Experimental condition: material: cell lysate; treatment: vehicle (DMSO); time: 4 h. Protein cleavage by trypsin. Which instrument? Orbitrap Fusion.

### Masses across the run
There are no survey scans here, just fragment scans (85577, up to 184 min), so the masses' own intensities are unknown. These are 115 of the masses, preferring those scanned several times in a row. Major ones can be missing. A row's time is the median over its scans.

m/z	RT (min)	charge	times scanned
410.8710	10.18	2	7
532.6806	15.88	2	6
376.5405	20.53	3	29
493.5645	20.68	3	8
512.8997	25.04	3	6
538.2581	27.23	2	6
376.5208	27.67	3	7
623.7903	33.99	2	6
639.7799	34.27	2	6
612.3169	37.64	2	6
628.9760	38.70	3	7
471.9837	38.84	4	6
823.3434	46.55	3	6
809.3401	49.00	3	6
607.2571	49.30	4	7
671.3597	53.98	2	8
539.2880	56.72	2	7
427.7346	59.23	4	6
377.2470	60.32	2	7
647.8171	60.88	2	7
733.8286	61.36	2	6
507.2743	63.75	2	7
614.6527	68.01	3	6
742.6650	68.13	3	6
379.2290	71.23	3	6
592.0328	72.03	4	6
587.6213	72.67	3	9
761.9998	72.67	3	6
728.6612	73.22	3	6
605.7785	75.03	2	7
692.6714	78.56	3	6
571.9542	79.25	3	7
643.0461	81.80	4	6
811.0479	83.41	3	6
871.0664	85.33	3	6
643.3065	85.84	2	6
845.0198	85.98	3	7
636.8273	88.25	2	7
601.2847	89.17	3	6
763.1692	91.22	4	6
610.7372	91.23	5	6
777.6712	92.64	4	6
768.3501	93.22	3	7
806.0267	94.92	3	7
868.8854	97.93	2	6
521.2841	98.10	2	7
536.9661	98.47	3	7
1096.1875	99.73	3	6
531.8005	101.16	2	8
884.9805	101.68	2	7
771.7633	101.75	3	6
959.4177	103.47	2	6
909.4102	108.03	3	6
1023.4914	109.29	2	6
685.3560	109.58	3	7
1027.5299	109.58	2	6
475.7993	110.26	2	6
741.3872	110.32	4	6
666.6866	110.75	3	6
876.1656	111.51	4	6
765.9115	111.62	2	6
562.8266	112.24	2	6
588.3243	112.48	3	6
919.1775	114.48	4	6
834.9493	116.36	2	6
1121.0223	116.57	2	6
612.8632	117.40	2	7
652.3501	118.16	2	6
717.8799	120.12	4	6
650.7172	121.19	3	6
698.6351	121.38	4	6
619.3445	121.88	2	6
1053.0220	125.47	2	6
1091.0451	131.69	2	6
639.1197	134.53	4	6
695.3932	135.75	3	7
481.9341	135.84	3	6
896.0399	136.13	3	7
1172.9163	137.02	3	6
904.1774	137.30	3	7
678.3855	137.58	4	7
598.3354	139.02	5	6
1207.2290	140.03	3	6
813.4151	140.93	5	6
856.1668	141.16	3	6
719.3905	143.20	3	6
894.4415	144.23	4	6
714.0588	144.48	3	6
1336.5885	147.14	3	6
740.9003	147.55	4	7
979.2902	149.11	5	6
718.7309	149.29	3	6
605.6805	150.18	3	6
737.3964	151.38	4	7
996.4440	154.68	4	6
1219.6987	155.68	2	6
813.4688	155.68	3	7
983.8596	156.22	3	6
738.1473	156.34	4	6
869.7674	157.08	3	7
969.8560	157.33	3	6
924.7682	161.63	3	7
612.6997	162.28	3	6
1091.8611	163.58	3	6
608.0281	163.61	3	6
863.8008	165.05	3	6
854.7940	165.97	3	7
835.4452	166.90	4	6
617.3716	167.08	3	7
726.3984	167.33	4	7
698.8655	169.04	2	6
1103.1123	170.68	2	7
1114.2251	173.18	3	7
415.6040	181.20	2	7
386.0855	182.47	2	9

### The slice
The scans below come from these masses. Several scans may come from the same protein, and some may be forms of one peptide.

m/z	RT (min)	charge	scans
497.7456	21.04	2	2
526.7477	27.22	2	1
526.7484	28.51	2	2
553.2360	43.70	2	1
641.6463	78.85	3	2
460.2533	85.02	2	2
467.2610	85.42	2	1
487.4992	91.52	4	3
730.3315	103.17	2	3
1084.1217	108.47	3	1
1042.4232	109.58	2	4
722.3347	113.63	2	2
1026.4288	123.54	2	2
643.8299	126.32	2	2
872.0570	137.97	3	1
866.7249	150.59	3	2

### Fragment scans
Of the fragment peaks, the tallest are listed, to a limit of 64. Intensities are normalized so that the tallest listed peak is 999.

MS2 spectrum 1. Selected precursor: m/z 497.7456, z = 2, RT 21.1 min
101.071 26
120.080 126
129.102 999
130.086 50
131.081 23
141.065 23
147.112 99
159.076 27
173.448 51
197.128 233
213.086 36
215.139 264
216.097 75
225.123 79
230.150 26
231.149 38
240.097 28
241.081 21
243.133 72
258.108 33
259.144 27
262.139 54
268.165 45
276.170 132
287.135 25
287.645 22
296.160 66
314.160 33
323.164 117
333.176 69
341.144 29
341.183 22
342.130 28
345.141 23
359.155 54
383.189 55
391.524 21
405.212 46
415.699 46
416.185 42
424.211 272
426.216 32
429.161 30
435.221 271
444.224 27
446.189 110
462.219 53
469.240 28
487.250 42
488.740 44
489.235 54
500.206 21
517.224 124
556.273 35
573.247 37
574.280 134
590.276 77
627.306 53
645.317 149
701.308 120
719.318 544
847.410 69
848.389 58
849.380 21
Peptide: FKEQEADK
Assignment confidence: 0.99
Protein: NADH peroxidase (ABID13_001869, A0A3E2VDW9, Enterocloster citroniae)
Annotated peaks: 129.102: y1-H2O, 719.318: y6, 424.211: y7^2, 276.170: b2, 120.080: immonium F, 701.308: y6-H2O, 147.112: y1, 590.276: y5, 847.410: y7, 333.176: y3, 489.235: p-NH3^2, 262.139: y2, 462.219: y4, 130.086: y1-NH3, 405.212: b3, 415.699: y7-NH3^2, 488.740: p-H2O^2, 573.247: y5-NH3, 259.144: b2-NH3, 101.071: immonium Q

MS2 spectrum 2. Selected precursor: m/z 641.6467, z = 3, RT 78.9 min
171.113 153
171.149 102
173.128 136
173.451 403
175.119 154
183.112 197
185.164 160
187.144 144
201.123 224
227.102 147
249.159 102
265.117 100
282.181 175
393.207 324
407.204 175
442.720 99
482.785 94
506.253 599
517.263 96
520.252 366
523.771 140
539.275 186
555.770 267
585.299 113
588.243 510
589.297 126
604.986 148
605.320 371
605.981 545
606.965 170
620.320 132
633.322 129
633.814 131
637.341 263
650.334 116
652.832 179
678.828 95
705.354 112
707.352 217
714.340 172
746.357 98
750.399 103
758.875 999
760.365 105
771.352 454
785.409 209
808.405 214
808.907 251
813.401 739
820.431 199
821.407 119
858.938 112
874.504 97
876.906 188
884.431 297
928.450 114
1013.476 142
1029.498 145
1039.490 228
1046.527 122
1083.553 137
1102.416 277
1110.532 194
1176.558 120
Peptide: VAHREGYPEIGM(ox)YWAK
Assignment confidence: 0.99
Protein: a variant or close relative of NADH peroxidase (ABID13_001869, A0A3E2VDW9, Enterocloster citroniae)
Annotated peaks: 813.401: b7, 771.352: y6, 520.252: b9^2, 884.431: y7, 555.770: y9^2, 1039.490: b9, 201.123: y2-NH3, 707.352: y6-CH4SO, 785.409: a7, 820.431: y7-CH4SO, 1110.532: y9, 876.906: y14^2, 407.204: b7^2, 714.340: y5, 171.113: b2, 1013.476: y8, 523.771: y9-CH4SO^2, 633.322: b6-NH3, 1046.527: y9-CH4SO, 650.334: b6, 760.365: b13^2, 442.720: y7^2, 678.828: b12^2

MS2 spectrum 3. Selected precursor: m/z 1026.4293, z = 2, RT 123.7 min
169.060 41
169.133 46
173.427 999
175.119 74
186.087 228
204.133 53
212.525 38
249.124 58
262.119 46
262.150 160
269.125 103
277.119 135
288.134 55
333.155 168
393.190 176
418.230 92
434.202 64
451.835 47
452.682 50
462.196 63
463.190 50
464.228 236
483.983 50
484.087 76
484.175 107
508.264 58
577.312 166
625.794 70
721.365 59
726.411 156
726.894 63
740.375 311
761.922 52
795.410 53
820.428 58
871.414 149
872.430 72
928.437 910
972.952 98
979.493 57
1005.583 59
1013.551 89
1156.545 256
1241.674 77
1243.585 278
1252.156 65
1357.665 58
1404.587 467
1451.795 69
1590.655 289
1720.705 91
Peptide: ANFEGEC[+58.0055]SEVGMYLAMSR
Assignment confidence: 0.90
Protein: NADH peroxidase (ABID13_001869, A0A3E2VDW9, Enterocloster citroniae)
Annotated peaks: 928.437: y8, 1404.587: y12, 740.375: y6, 1590.655: y14, 1243.585: y11, 1156.545: y10, 464.228: y4, 186.087: b2, 393.190: y3, 333.155: b3, 577.312: y5, 262.150: y2, 871.414: y7, 277.119: internal FE, 175.119: y1, 434.202: a4, 462.196: b4, 249.124: internal FE-CO, 262.119: internal NF, 169.060: b2-NH3

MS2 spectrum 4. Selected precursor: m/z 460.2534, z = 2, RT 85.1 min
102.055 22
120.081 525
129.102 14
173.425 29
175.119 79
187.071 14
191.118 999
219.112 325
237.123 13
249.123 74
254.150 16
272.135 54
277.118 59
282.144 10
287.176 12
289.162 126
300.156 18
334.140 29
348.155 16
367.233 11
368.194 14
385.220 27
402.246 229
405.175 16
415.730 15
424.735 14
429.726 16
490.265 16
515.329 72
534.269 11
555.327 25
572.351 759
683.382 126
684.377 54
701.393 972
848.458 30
Peptide: AFEGLLNR
Assignment confidence: 0.99
Protein: a variant or close relative of NADH peroxidase (ABID13_001869, A0A3E2VDW9, Enterocloster citroniae)
Annotated peaks: 191.118: a2, 701.393: y6, 572.351: y5, 120.081: immonium F, 219.112: b2, 402.246: y3, 289.162: y2, 683.382: y6-H2O, 175.119: y1, 249.123: internal FE-CO, 515.329: y4, 277.118: internal FE, 272.135: y2-NH3, 848.458: y7, 334.140: internal FEG, 385.220: y3-NH3, 555.327: y5-NH3, 102.055: immonium E, 300.156: internal EGL, 405.175: b4, 348.155: b3, 415.730: y7-H2O^2, 424.735: y7^2, 187.071: internal EG, 282.144: internal EGL-H2O

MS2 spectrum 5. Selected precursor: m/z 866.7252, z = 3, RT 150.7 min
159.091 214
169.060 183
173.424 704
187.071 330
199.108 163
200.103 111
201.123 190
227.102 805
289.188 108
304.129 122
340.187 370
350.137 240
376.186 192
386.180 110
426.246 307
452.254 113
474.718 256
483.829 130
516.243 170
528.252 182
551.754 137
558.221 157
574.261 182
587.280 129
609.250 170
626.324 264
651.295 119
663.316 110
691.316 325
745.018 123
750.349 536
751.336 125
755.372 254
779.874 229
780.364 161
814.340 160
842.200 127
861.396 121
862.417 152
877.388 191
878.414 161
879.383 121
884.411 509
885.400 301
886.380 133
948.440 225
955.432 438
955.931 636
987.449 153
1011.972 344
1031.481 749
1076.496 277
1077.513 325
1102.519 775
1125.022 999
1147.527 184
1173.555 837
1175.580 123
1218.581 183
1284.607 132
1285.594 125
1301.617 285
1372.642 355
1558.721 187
Peptide: EGYPEIGMYWAQAAFEEAEHAAK
Assignment confidence: 0.99
Protein: a variant or close relative of NADH peroxidase (ABID13_001869, A0A3E2VDW9, Enterocloster citroniae)
Annotated peaks: 1125.022: y20^2, 1173.555: y11, 227.102: internal PE, 1102.519: y10, 1031.481: y9, 955.931: y17^2 M+1, 750.349: y20^3, 884.411: y8, 955.432: y17^2, 340.187: internal PEI, 1372.642: y13, 1011.972: y18^2, 187.071: b2, 691.316: internal PEIGMY, 426.246: y4, 1301.617: y12, 1076.496: y19^2, 626.324: y6, 755.372: y7, 350.137: b3, 779.874: y14^2, 159.091: immonium W, 877.388: b8, 201.123: y2-NH3, 1558.721: y14, 169.060: b2-H2O, 528.252: internal PEIGM, 516.243: y9^2, 199.108: internal PE-CO, 558.221: b5-H2O, 551.754: y10^2, 587.280: y11^2, 861.396: y15^2, 200.103: internal AQ, 386.180: internal WAQ, 289.188: y3

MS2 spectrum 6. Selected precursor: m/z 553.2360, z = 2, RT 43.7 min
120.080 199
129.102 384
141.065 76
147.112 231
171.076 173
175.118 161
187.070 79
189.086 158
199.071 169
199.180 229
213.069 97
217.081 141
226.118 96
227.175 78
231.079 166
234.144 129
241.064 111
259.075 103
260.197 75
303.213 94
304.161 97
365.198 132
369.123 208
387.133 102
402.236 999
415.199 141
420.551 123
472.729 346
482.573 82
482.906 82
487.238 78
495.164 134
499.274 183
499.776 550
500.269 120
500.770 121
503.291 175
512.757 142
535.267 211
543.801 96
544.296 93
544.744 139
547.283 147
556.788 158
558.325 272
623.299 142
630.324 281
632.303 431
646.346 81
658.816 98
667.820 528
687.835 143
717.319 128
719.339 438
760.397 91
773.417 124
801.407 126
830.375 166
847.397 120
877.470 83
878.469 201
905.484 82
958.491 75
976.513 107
Peptide: C[+58.0055]PQC[+58.0055]GVPASK
Assignment confidence: 0.90
Protein: NADH peroxidase (ABID13_001869, A0A3E2VDW9, Enterocloster citroniae)
Annotated peaks: 402.236: y4, 719.339: y7, 129.102: y1-H2O, 472.729: y9^2, 558.325: y6, 147.112: y1, 369.123: b3-H2O, 830.375: y8-NH3, 231.079: a2, 415.199: y8-H2O^2, 234.144: y2, 847.397: y8, 241.064: b2-H2O, 259.075: b2, 387.133: b3

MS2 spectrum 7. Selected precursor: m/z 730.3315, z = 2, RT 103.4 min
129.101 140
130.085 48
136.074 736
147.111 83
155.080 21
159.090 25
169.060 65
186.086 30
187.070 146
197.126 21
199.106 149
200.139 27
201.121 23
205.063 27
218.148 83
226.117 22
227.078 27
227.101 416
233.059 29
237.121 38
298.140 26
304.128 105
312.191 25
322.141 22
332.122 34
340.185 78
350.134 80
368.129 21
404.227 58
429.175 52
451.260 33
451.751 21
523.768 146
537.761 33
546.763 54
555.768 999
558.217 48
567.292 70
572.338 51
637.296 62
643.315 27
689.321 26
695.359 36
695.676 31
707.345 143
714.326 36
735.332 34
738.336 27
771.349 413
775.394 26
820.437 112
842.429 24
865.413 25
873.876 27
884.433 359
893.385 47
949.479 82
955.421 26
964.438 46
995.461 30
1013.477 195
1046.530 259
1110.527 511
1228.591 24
Relative to scan 2, this peptide measures about 463.27 Da lighter. The peaks in common include that scan's y5, y6, y7, y8, y9 and y9^2. Moved by the same mass: that scan's b6 to 187.070 (b2 here), b7 to 350.134 (b3 here).
Peptide: EGYPEIGM(ox)YWAK
Assignment confidence: 0.99
Protein: a variant or close relative of NADH peroxidase (ABID13_001869, A0A3E2VDW9, Enterocloster citroniae)
Annotated peaks: 555.768: y9^2, 136.074: immonium Y, 1110.527: y9, 227.101: internal PE, 771.349: y6, 884.433: y7, 1046.530: y9-CH4SO, 1013.477: y8, 199.106: internal PE-CO, 523.768: y9-CH4SO^2, 187.070: b2, 707.345: y6-CH4SO, 129.101: y1-H2O, 820.437: y7-CH4SO, 147.111: y1, 218.148: y2, 949.479: y8-CH4SO, 350.134: b3, 340.185: internal PEI, 567.292: y4, 169.060: b2-H2O, 637.296: y10^2, 404.227: y3, 546.763: y9-H2O^2, 429.175: b4-H2O, 558.217: b5-H2O, 130.085: y1-NH3, 714.326: y5, 332.122: b3-H2O, 995.461: y8-H2O, 205.063: internal GM(ox), 200.139: y2-H2O, 689.321: b6, 159.090: immonium W, 201.121: y2-NH3, 322.141: a3, 368.129: internal GM(ox)Y

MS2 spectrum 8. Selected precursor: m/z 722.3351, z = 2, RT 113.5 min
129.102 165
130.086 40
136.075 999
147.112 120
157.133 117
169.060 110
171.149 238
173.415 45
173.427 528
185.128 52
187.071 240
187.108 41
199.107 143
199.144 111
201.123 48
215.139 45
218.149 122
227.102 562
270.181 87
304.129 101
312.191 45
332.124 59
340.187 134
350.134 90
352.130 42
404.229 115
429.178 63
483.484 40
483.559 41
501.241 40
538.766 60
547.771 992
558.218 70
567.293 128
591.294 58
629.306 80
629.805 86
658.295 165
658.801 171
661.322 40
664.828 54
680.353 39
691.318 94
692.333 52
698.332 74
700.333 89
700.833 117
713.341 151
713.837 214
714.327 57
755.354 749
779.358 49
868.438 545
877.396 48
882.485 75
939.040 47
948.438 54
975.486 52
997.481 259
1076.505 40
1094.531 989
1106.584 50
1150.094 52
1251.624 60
Relative to scan 7, the neutral mass is about 15.99 Da lighter. Recurring here: that scan's b2, b3, y1, y2, y3 and y4. Shifted by that mass: scan 7's y5 to 698.332, y6 to 755.354, y7 to 868.438, y8 to 997.481, y9 to 1094.531.
Peptide: EGYPEIGMYWAK
Assignment confidence: 0.99
Protein: a variant or close relative of NADH peroxidase (ABID13_001869, A0A3E2VDW9, Enterocloster citroniae)
Annotated peaks: 136.075: immonium Y, 547.771: y9^2, 1094.531: y9, 755.354: y6, 227.102: internal PE, 868.438: y7, 997.481: y8, 187.071: b2, 129.102: y1-H2O, 199.107: internal PE-CO, 340.187: internal PEI, 567.293: y4, 218.149: y2, 147.112: y1, 404.229: y3, 169.060: b2-H2O, 350.134: b3, 629.805: y10^2 M+1, 629.306: y10^2, 698.332: y5, 558.218: b5-H2O, 429.178: b4-H2O, 538.766: y9-H2O^2, 332.124: b3-H2O, 201.123: y2-NH3, 352.130: internal GMY, 130.086: y1-NH3

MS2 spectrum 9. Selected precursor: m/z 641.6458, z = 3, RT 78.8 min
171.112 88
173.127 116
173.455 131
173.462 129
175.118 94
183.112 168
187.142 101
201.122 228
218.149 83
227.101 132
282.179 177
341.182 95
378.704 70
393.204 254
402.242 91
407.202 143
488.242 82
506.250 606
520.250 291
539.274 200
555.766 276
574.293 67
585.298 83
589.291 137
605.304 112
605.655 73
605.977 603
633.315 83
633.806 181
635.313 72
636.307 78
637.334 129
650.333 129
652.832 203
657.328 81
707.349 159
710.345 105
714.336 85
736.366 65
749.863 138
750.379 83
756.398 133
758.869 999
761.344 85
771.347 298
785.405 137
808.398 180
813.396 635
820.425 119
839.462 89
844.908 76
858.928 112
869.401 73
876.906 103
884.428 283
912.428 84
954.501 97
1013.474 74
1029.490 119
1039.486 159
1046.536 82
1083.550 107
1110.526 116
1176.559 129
Same precursor as scan 2 and at about the same time. Shared peaks include scan 2's b9, b9^2, y6, y7, y8, y9, y9^2 and y14^2.
Peptide: VAHREGYPEIGM(ox)YWAK
Assignment confidence: 0.99
Protein: a variant or close relative of NADH peroxidase (ABID13_001869, A0A3E2VDW9, Enterocloster citroniae)
Annotated peaks: 813.396: b7, 771.347: y6, 520.250: b9^2, 884.428: y7, 555.766: y9^2, 201.122: y2-NH3, 1039.486: b9, 707.349: y6-CH4SO, 407.202: b7^2, 785.405: a7, 650.333: b6, 1110.526: y9, 605.304: b11^2, 876.906: y14^2, 171.112: b2, 912.428: y15^2, 633.315: b6-NH3, 218.149: y2, 844.908: y14-CH4SO^2, 1013.474: y8

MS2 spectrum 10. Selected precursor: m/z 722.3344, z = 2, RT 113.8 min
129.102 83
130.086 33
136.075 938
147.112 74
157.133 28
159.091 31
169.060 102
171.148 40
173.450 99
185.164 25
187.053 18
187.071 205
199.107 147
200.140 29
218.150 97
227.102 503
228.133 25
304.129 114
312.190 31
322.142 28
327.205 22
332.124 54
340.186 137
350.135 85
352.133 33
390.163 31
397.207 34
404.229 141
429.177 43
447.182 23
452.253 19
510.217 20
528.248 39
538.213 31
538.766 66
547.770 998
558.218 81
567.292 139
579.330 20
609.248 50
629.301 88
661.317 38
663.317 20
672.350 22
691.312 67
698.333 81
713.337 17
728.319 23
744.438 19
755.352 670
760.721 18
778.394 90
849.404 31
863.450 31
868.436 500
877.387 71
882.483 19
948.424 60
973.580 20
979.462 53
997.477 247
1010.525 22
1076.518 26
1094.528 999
Same precursor as scan 8 and at about the same time. The peaks in common include that scan's y4, y5, y6, y7, y8, y9, y9^2 and y10^2.
Peptide: EGYPEIGMYWAK
Assignment confidence: 0.99
Protein: a variant or close relative of NADH peroxidase (ABID13_001869, A0A3E2VDW9, Enterocloster citroniae)
Annotated peaks: 1094.528: y9, 547.770: y9^2, 136.075: immonium Y, 755.352: y6, 227.102: internal PE, 868.436: y7, 997.477: y8, 187.071: b2, 199.107: internal PE-CO, 404.229: y3, 567.292: y4, 340.186: internal PEI, 169.060: b2-H2O, 218.150: y2, 629.301: y10^2, 350.135: b3, 129.102: y1-H2O, 698.333: y5, 558.218: b5-H2O, 147.112: y1, 691.312: internal PEIGMY, 538.766: y9-H2O^2, 332.124: b3-H2O, 979.462: y8-H2O, 429.177: b4-H2O, 528.248: internal PEIGM, 397.207: internal PEIG, 352.133: internal GMY, 130.086: y1-NH3, 159.091: immonium W, 390.163: internal YPE, 538.213: internal GMYW, 200.140: y2-H2O, 322.142: a3, 1076.518: y9-H2O, 447.182: b4, 728.319: b7-H2O

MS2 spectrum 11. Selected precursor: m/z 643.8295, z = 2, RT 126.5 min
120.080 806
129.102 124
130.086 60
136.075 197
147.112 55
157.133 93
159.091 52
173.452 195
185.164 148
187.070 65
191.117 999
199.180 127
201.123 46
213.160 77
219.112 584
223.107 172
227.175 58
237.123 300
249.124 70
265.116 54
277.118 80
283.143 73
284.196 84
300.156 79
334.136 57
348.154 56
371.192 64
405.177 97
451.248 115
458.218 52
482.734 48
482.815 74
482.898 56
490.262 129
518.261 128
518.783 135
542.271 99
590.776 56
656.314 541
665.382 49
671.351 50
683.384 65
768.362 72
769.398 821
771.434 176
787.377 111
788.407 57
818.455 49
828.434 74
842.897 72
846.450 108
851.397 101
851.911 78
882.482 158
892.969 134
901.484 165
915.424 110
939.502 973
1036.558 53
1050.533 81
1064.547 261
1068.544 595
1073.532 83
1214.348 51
Compared with scan 4, this peptide measures about 367.15 Da heavier. Recurring here: scan 4's b2, b3 and b4. Shifted by that mass: that scan's y1 to 542.271 (y4 here), y2 to 656.314 (y5 here), y3 to 769.398 (y6 here), y4 to 882.482 (y7 here), y5 to 939.502 (y8 here).
Peptide: AFEGLLNRYFG
Assignment confidence: 0.99
Protein: a variant or close relative of NADH peroxidase (ABID13_001869, A0A3E2VDW9, Enterocloster citroniae)
Annotated peaks: 191.117: a2, 939.502: y8, 769.398: y6, 120.080: immonium F, 1068.544: y9, 219.112: b2, 656.314: y5, 1064.547: b9, 136.075: immonium Y, 223.107: y2, 901.484: b8, 882.482: y7, 490.262: a5, 518.261: b5, 199.180: internal LL-CO, 451.248: b8^2, 542.271: y4, 405.177: b4, 284.196: internal GLL, 1050.533: y9-H2O, 277.118: internal FE, 300.156: internal EGL, 249.124: internal FE-CO, 187.070: internal EG, 227.175: internal LL, 334.136: internal FEG, 348.154: b3, 1036.558: a9

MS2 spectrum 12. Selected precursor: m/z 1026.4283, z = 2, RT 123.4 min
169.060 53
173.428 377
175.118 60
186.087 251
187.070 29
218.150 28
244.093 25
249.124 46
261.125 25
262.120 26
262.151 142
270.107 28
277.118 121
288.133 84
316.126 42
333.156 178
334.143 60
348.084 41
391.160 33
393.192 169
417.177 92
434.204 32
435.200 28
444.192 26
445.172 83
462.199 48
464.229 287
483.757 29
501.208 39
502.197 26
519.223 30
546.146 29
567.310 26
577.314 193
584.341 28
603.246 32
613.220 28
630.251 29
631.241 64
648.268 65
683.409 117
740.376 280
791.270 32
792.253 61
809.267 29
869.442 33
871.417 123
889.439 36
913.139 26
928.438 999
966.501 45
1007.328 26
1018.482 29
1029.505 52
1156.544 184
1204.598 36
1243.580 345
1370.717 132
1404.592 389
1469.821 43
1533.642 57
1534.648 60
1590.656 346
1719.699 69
The same precursor as scan 3 and at about the same time. Recurring here: scan 3's y5, y6, y7, y8, y10, y11, y12 and y14.
Peptide: ANFEGEC[+58.0055]SEVGMYLAMSR
Assignment confidence: 0.90
Protein: NADH peroxidase (ABID13_001869, A0A3E2VDW9, Enterocloster citroniae)
Annotated peaks: 928.438: y8, 1404.592: y12, 1590.656: y14, 1243.580: y11, 464.229: y4, 740.376: y6, 186.087: b2, 577.314: y5, 1156.544: y10, 333.156: b3, 393.192: y3, 262.151: y2, 871.417: y7, 277.118: internal FE, 417.177: internal EVGM, 445.172: b4-NH3, 1719.699: y15, 648.268: b6, 631.241: b6-NH3, 792.253: b7-NH3, 175.118: y1, 1534.648: y13 M+1, 1533.642: y13, 169.060: b2-NH3, 462.199: b4, 249.124: internal FE-CO, 316.126: b3-NH3, 348.084: internal GEC[+58.0055], 501.208: b5-H2O, 391.160: internal NFE, 791.270: b7-H2O, 434.204: a4, 519.223: b5, 187.070: internal EG, 809.267: b7, 630.251: b6-H2O, 1007.328: b9-H2O, 262.120: internal NF, 444.192: b4-H2O, 502.197: b5-NH3

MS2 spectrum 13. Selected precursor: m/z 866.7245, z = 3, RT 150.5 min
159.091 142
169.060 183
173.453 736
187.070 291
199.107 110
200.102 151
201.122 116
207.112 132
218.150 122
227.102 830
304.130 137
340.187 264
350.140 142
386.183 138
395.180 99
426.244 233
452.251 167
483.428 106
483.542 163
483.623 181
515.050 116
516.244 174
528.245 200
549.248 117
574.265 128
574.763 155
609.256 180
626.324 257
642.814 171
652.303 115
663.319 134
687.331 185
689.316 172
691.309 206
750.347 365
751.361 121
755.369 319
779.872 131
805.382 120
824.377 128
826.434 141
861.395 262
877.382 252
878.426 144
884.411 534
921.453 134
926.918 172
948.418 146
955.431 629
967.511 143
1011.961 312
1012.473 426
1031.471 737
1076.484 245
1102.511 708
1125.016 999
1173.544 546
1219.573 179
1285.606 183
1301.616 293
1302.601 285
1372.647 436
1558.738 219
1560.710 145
The same precursor as scan 5 and at about the same time. The peaks in common include that scan's y14, y14^2, y15^2, y17^2, y18^2, y19^2, y20^2 and y20^3.
Peptide: EGYPEIGMYWAQAAFEEAEHAAK
Assignment confidence: 0.99
Protein: a variant or close relative of NADH peroxidase (ABID13_001869, A0A3E2VDW9, Enterocloster citroniae)
Annotated peaks: 1125.016: y20^2, 227.102: internal PE, 1031.471: y9, 1102.511: y10, 955.431: y17^2, 1173.544: y11, 884.411: y8, 1372.647: y13, 750.347: y20^3, 755.369: y7, 1011.961: y18^2, 1301.616: y12, 187.070: b2, 340.187: internal PEI, 861.395: y15^2, 626.324: y6, 877.382: b8, 1076.484: y19^2, 426.244: y4, 1558.738: y14, 691.309: internal PEIGMY, 528.245: internal PEIGM, 169.060: b2-H2O, 516.244: y9^2, 689.316: b6, 926.918: y16^2, 200.102: internal AQ, 159.091: immonium W, 350.140: b3, 386.183: internal WAQ, 779.872: y14^2, 218.150: y2, 549.248: internal YWAQ, 201.122: y2-NH3, 199.107: internal PE-CO

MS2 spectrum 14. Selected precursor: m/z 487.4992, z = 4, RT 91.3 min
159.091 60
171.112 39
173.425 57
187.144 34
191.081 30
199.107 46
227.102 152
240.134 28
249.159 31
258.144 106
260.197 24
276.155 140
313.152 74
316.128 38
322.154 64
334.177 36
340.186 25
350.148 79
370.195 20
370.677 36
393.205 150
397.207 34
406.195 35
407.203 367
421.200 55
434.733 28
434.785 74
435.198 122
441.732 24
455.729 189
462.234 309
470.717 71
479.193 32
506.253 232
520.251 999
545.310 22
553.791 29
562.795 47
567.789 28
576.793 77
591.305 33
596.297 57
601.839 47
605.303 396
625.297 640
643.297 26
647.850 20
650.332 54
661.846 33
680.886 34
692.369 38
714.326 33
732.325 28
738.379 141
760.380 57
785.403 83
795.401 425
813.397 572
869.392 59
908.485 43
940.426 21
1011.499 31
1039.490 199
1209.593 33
Peptide: VAHREGYPEIGLYWEK
Assignment confidence: 0.99
Protein: NADH peroxidase (ABID13_001869, A0A3E2VDW9, Enterocloster citroniae)
Annotated peaks: 520.251: b9^2, 625.297: y4, 813.397: b7, 795.401: y6, 605.303: b11^2, 407.203: b7^2, 462.234: y3, 1039.490: b9, 455.729: b8^2, 227.102: internal PE, 738.379: y5, 276.155: y2, 258.144: y2-H2O, 785.403: a7, 350.148: internal YW, 576.793: b10^2, 313.152: y4^2, 322.154: internal YW-CO, 159.091: immonium W, 596.297: b11-H2O^2, 650.332: b6, 199.107: internal PE-CO, 908.485: y7, 171.112: b2, 316.128: internal WE, 334.177: internal GLY, 397.207: internal PEIG, 1209.593: b11, 661.846: b12^2, 479.193: internal YWE, 1011.499: a9, 567.789: y9^2, 340.186: internal PEI

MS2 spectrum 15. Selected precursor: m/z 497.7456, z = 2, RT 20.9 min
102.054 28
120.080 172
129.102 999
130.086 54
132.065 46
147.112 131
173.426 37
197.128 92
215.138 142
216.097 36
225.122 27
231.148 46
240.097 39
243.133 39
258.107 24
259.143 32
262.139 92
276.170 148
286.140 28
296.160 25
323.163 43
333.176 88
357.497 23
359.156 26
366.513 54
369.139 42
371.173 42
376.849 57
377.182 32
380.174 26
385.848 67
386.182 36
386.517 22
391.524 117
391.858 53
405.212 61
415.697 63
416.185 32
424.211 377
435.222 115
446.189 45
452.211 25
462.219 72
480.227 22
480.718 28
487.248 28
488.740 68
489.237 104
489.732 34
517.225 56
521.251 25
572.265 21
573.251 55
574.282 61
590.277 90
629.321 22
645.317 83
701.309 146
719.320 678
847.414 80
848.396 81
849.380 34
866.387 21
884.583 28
The same precursor as scan 1 and at about the same time. Recurring here: scan 1's y1, y2, y3, y4, y5, y6, y7 and y7^2.
Peptide: FKEQEADK
Assignment confidence: 0.99
Protein: NADH peroxidase (ABID13_001869, A0A3E2VDW9, Enterocloster citroniae)
Annotated peaks: 129.102: y1-H2O, 719.320: y6, 424.211: y7^2, 120.080: immonium F, 276.170: b2, 701.309: y6-H2O, 147.112: y1, 262.139: y2, 590.277: y5, 333.176: y3, 847.414: y7, 462.219: y4, 488.740: p-H2O^2, 415.697: y7-NH3^2, 405.212: b3, 573.251: y5-NH3, 130.086: y1-NH3, 240.097: internal EQ-H2O, 259.143: b2-NH3, 102.054: immonium E, 258.107: internal EQ, 572.265: y5-H2O

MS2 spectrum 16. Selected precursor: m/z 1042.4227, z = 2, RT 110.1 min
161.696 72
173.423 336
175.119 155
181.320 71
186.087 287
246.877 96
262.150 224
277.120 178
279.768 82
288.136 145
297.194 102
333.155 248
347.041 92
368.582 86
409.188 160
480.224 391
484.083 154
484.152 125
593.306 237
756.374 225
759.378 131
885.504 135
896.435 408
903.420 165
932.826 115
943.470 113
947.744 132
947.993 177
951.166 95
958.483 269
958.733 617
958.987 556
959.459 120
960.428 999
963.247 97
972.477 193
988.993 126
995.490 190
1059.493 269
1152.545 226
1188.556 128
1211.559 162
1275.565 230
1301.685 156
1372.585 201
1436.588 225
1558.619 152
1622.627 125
Relative to scan 3, the neutral mass is about 31.99 Da heavier. The peaks in common include scan 3's b2, b3, y1 and y2. Moved by the same mass: that scan's y7 to 903.420, y8 to 960.428, y10 to 1188.556, y11 to 1275.565, y12 to 1436.588.
Peptide: ANFEGEC[+58.0055]SEVGM[+15.9949]YLAM[+15.9949]SR
Assignment confidence: 0.90
Protein: NADH peroxidase (ABID13_001869, A0A3E2VDW9, Enterocloster citroniae)
Annotated peaks: 960.428: y8, 896.435: y8-CH4SO, 480.224: y4, 186.087: b2, 1059.493: y9, 333.155: b3, 593.306: y5, 1275.565: y11, 756.374: y6, 1436.588: y12, 262.150: y2, 1372.585: y12-CH4SO, 277.120: internal FE, 903.420: y7, 409.188: y3, 175.119: y1, 1188.556: y10, 1622.627: y14

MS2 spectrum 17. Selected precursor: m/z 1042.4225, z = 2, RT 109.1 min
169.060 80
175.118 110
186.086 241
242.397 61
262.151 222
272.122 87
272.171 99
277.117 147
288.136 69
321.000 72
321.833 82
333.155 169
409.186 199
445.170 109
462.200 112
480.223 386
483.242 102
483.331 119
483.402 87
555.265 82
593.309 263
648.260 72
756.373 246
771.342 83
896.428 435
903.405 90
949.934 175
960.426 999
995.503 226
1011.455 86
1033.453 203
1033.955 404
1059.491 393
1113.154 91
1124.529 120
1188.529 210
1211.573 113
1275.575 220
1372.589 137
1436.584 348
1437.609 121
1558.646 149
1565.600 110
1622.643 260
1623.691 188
The same precursor as scan 16. Recurring here: that scan's y5, y6, y7, y8, y9, y11, y12 and y14.
Peptide: ANFEGEC[+58.0055]SEVGM[+15.9949]YLAM[+15.9949]SR
Assignment confidence: 0.90
Protein: NADH peroxidase (ABID13_001869, A0A3E2VDW9, Enterocloster citroniae)
Annotated peaks: 960.426: y8, 896.428: y8-CH4SO, 1059.491: y9, 480.223: y4, 1436.584: y12, 593.309: y5, 1622.643: y14, 756.373: y6, 186.086: b2, 995.503: y9-CH4SO, 262.151: y2, 1275.575: y11, 1188.529: y10, 409.186: y3, 333.155: b3, 1558.646: y14-CH4SO, 277.117: internal FE, 1372.589: y12-CH4SO, 1211.573: y11-CH4SO, 462.200: b4, 1565.600: y13, 175.118: y1, 445.170: b4-NH3, 903.405: y7, 169.060: b2-NH3, 648.260: b6

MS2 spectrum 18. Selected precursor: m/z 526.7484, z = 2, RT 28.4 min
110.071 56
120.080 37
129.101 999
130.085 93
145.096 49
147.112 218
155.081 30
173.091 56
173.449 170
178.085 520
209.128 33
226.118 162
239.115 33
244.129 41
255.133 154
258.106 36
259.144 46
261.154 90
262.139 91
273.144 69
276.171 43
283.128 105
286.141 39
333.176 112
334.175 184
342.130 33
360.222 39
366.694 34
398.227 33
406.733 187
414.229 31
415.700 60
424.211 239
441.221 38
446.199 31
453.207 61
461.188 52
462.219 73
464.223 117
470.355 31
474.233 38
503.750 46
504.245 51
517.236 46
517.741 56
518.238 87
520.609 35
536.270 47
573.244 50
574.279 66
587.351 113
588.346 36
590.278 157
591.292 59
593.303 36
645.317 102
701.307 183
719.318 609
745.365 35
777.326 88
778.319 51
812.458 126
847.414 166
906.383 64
Peptide: not identified

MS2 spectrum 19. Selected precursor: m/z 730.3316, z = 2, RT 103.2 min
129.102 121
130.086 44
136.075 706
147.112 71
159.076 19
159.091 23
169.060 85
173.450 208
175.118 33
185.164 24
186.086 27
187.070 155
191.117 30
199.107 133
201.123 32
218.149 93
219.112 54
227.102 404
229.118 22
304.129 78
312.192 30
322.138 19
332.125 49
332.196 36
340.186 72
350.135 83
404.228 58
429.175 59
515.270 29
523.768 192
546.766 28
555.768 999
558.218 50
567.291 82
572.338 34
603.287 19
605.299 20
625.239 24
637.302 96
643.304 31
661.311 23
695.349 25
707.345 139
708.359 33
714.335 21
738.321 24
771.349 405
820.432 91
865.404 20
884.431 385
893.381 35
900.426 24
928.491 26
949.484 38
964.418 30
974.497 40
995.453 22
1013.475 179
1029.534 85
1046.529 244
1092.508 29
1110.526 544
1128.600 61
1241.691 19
Same precursor as scan 7 and at about the same time. The peaks in common include that scan's y4, y5, y6, y7, y8, y9, y9^2 and y10^2.
Peptide: EGYPEIGM(ox)YWAK
Assignment confidence: 0.99
Protein: a variant or close relative of NADH peroxidase (ABID13_001869, A0A3E2VDW9, Enterocloster citroniae)
Annotated peaks: 555.768: y9^2, 136.075: immonium Y, 1110.526: y9, 771.349: y6, 227.102: internal PE, 884.431: y7, 1046.529: y9-CH4SO, 523.768: y9-CH4SO^2, 1013.475: y8, 187.070: b2, 707.345: y6-CH4SO, 199.107: internal PE-CO, 129.102: y1-H2O, 637.302: y10^2, 218.149: y2, 820.432: y7-CH4SO, 169.060: b2-H2O, 350.135: b3, 567.291: y4, 340.186: internal PEI, 147.112: y1, 429.175: b4-H2O, 404.228: y3, 558.218: b5-H2O, 332.125: b3-H2O, 130.086: y1-NH3, 893.381: b8, 201.123: y2-NH3, 1092.508: y9-H2O, 546.766: y9-H2O^2, 159.091: immonium W, 995.453: y8-H2O, 714.335: y5, 605.299: y10-CH4SO^2, 159.076: a2, 322.138: a3

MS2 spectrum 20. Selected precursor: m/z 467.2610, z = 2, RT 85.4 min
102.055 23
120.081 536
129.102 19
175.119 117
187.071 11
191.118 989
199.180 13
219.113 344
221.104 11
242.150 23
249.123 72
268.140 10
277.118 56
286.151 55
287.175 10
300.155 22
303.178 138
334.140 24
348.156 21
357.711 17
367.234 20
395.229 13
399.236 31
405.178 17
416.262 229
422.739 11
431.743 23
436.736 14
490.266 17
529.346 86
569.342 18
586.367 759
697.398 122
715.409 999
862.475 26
Peptide: AFEGLLQR
Assignment confidence: 0.99
Protein: a variant or close relative of NADH peroxidase (ABID13_001869, A0A3E2VDW9, Enterocloster citroniae)
Annotated peaks: 715.409: y6, 191.118: a2, 586.367: y5, 120.081: immonium F, 219.113: b2, 416.262: y3, 303.178: y2, 697.398: y6-H2O, 175.119: y1, 529.346: y4, 249.123: internal FE-CO, 277.118: internal FE, 286.151: y2-NH3, 399.236: y3-NH3, 862.475: y7, 334.140: internal FEG, 431.743: y7^2, 102.055: immonium E, 242.150: internal LQ, 300.155: internal EGL, 348.156: b3, 569.342: y5-NH3, 405.178: b4, 422.739: y7-H2O^2, 187.071: internal EG

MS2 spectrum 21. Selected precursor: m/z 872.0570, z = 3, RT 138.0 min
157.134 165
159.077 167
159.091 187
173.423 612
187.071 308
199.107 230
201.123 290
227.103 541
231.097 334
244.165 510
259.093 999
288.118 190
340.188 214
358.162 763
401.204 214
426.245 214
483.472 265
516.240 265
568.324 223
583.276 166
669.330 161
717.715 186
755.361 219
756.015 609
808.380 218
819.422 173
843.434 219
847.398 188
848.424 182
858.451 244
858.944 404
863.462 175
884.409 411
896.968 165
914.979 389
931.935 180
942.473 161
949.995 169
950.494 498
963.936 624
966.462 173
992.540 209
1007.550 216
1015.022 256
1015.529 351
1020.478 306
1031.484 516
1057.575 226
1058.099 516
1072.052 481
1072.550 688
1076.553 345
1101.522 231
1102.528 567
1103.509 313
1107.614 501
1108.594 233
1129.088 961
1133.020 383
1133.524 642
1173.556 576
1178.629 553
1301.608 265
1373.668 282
Relative to scan 5, the neutral mass is about 16.00 Da heavier. Recurring here: that scan's y4, y7, y8, y9, y9^2, y10, y11 and y12. Shifted by that mass, divided by the ion's charge: scan 5's y20^2 to 1133.020.
Peptide: EGYPEIGM(ox)YWAQAAFEEAEHAAK
Assignment confidence: 0.90
Protein: a variant or close relative of NADH peroxidase (ABID13_001869, A0A3E2VDW9, Enterocloster citroniae)
Annotated peaks: 1133.524: y20^2 M+1, 1173.556: y11, 1102.528: y10, 1031.484: y9, 884.409: y8, 1133.020: y20^2, 187.071: b2, 201.123: y2-NH3, 1301.608: y12, 516.240: y9^2, 755.361: y7, 426.245: y4, 159.091: immonium W, 159.077: a2

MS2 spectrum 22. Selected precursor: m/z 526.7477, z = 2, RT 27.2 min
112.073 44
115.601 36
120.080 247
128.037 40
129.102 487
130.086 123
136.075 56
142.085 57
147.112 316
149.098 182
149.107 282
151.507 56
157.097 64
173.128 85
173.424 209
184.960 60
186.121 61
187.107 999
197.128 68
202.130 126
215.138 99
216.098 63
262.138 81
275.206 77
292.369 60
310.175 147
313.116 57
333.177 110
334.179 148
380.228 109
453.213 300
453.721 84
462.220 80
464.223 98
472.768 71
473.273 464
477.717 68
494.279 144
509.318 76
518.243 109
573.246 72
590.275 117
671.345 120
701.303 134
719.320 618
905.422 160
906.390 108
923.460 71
Compared with scan 1, the neutral mass is about 58.00 Da heavier. Recurring here: that scan's y1, y2, y3, y4, y5 and y6. Moved by the same mass, divided by the ion's charge: that scan's b2 to 334.179, y7 to 905.422, y7^2 to 453.213.
Peptide: FK(cm)EQEADK
Assignment confidence: 0.75
Protein: NADH peroxidase (ABID13_001869, A0A3E2VDW9, Enterocloster citroniae), if the peptide is right
Annotated peaks: 719.320: y6, 129.102: y1-H2O, 147.112: y1, 453.213: y7^2, 120.080: immonium F, 905.422: y7, 334.179: b2, 701.303: y6-H2O, 130.086: y1-NH3, 590.275: y5, 333.177: y3, 518.243: p-NH3^2, 906.390: b7, 262.138: y2, 462.220: y4, 573.246: y5-NH3

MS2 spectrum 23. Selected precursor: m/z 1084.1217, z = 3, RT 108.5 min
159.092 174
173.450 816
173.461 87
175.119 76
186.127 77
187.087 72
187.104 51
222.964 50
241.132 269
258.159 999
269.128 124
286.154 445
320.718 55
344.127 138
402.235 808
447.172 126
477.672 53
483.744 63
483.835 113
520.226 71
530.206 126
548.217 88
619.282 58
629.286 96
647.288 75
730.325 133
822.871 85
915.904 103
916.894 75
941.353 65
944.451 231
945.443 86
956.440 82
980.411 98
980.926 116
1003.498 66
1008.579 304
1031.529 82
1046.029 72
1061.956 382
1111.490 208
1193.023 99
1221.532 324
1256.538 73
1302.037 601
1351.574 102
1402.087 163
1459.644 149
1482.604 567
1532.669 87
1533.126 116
Peptide: WVC[+58.0055]TVC[+58.0055]GYVYEGENAPEKC[+58.0055]PQC[+58.0055]GVPASK selected as M+1
Assignment confidence: 0.90
Protein: a variant or close relative of NADH peroxidase (ABID13_001869, A0A3E2VDW9, Enterocloster citroniae)
Annotated peaks: 258.159: a2, 402.235: y4, 1302.037: y23^2, 1482.604: y26^2, 286.154: b2, 1061.956: y19^2, 1221.532: y22^2, 944.451: y9, 1111.490: y20^2, 159.092: immonium W, 1402.087: y25^2, 1459.644: y13, 730.325: y13^2, 530.206: b4-H2O, 447.172: b3, 915.904: y17^2, 1351.574: y24^2, 1193.023: y21^2, 548.217: b4, 822.871: y15^2, 647.288: b5, 520.226: a4

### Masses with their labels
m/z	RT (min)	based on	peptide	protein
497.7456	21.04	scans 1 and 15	FKEQEADK	NADH peroxidase (A0A3E2VDW9)
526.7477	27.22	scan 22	FK(cm)EQEADK (uncertain)	NADH peroxidase (A0A3E2VDW9), if the peptide is right
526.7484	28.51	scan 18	not assigned	-
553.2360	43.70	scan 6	C[+58.0055]PQC[+58.0055]GVPASK	NADH peroxidase (A0A3E2VDW9)
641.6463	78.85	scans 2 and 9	VAHREGYPEIGM(ox)YWAK	a variant or close relative of NADH peroxidase (A0A3E2VDW9)
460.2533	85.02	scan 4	AFEGLLNR	a variant or close relative of NADH peroxidase (A0A3E2VDW9)
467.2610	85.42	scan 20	AFEGLLQR	a variant or close relative of NADH peroxidase (A0A3E2VDW9)
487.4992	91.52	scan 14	VAHREGYPEIGLYWEK	NADH peroxidase (A0A3E2VDW9)
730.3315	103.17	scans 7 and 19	EGYPEIGM(ox)YWAK	a variant or close relative of NADH peroxidase (A0A3E2VDW9)
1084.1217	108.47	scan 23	WVC[+58.0055]TVC[+58.0055]GYVYEGENAPEKC[+58.0055]PQC[+58.0055]GVPASK selected as M+1	a variant or close relative of NADH peroxidase (A0A3E2VDW9)
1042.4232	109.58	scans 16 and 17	ANFEGEC[+58.0055]SEVGM[+15.9949]YLAM[+15.9949]SR	NADH peroxidase (A0A3E2VDW9)
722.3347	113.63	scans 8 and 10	EGYPEIGMYWAK	a variant or close relative of NADH peroxidase (A0A3E2VDW9)
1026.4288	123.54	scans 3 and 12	ANFEGEC[+58.0055]SEVGMYLAMSR	NADH peroxidase (A0A3E2VDW9)
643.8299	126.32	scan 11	AFEGLLNRYFG	a variant or close relative of NADH peroxidase (A0A3E2VDW9)
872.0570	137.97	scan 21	EGYPEIGM(ox)YWAQAAFEEAEHAAK	a variant or close relative of NADH peroxidase (A0A3E2VDW9)
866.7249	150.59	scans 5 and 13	EGYPEIGMYWAQAAFEEAEHAAK	a variant or close relative of NADH peroxidase (A0A3E2VDW9)

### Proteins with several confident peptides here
- Scans 1, 2, 3, 4, 5, 6, 7, 8, 9, 10, 11, 12, 13, 14, 15, 16, 17, 19, 20, 21 and 23: 11 peptides of NADH peroxidase (ABID13_001869, A0A3E2VDW9, Enterocloster citroniae) or of its close relatives. Scan 22 may belong here too.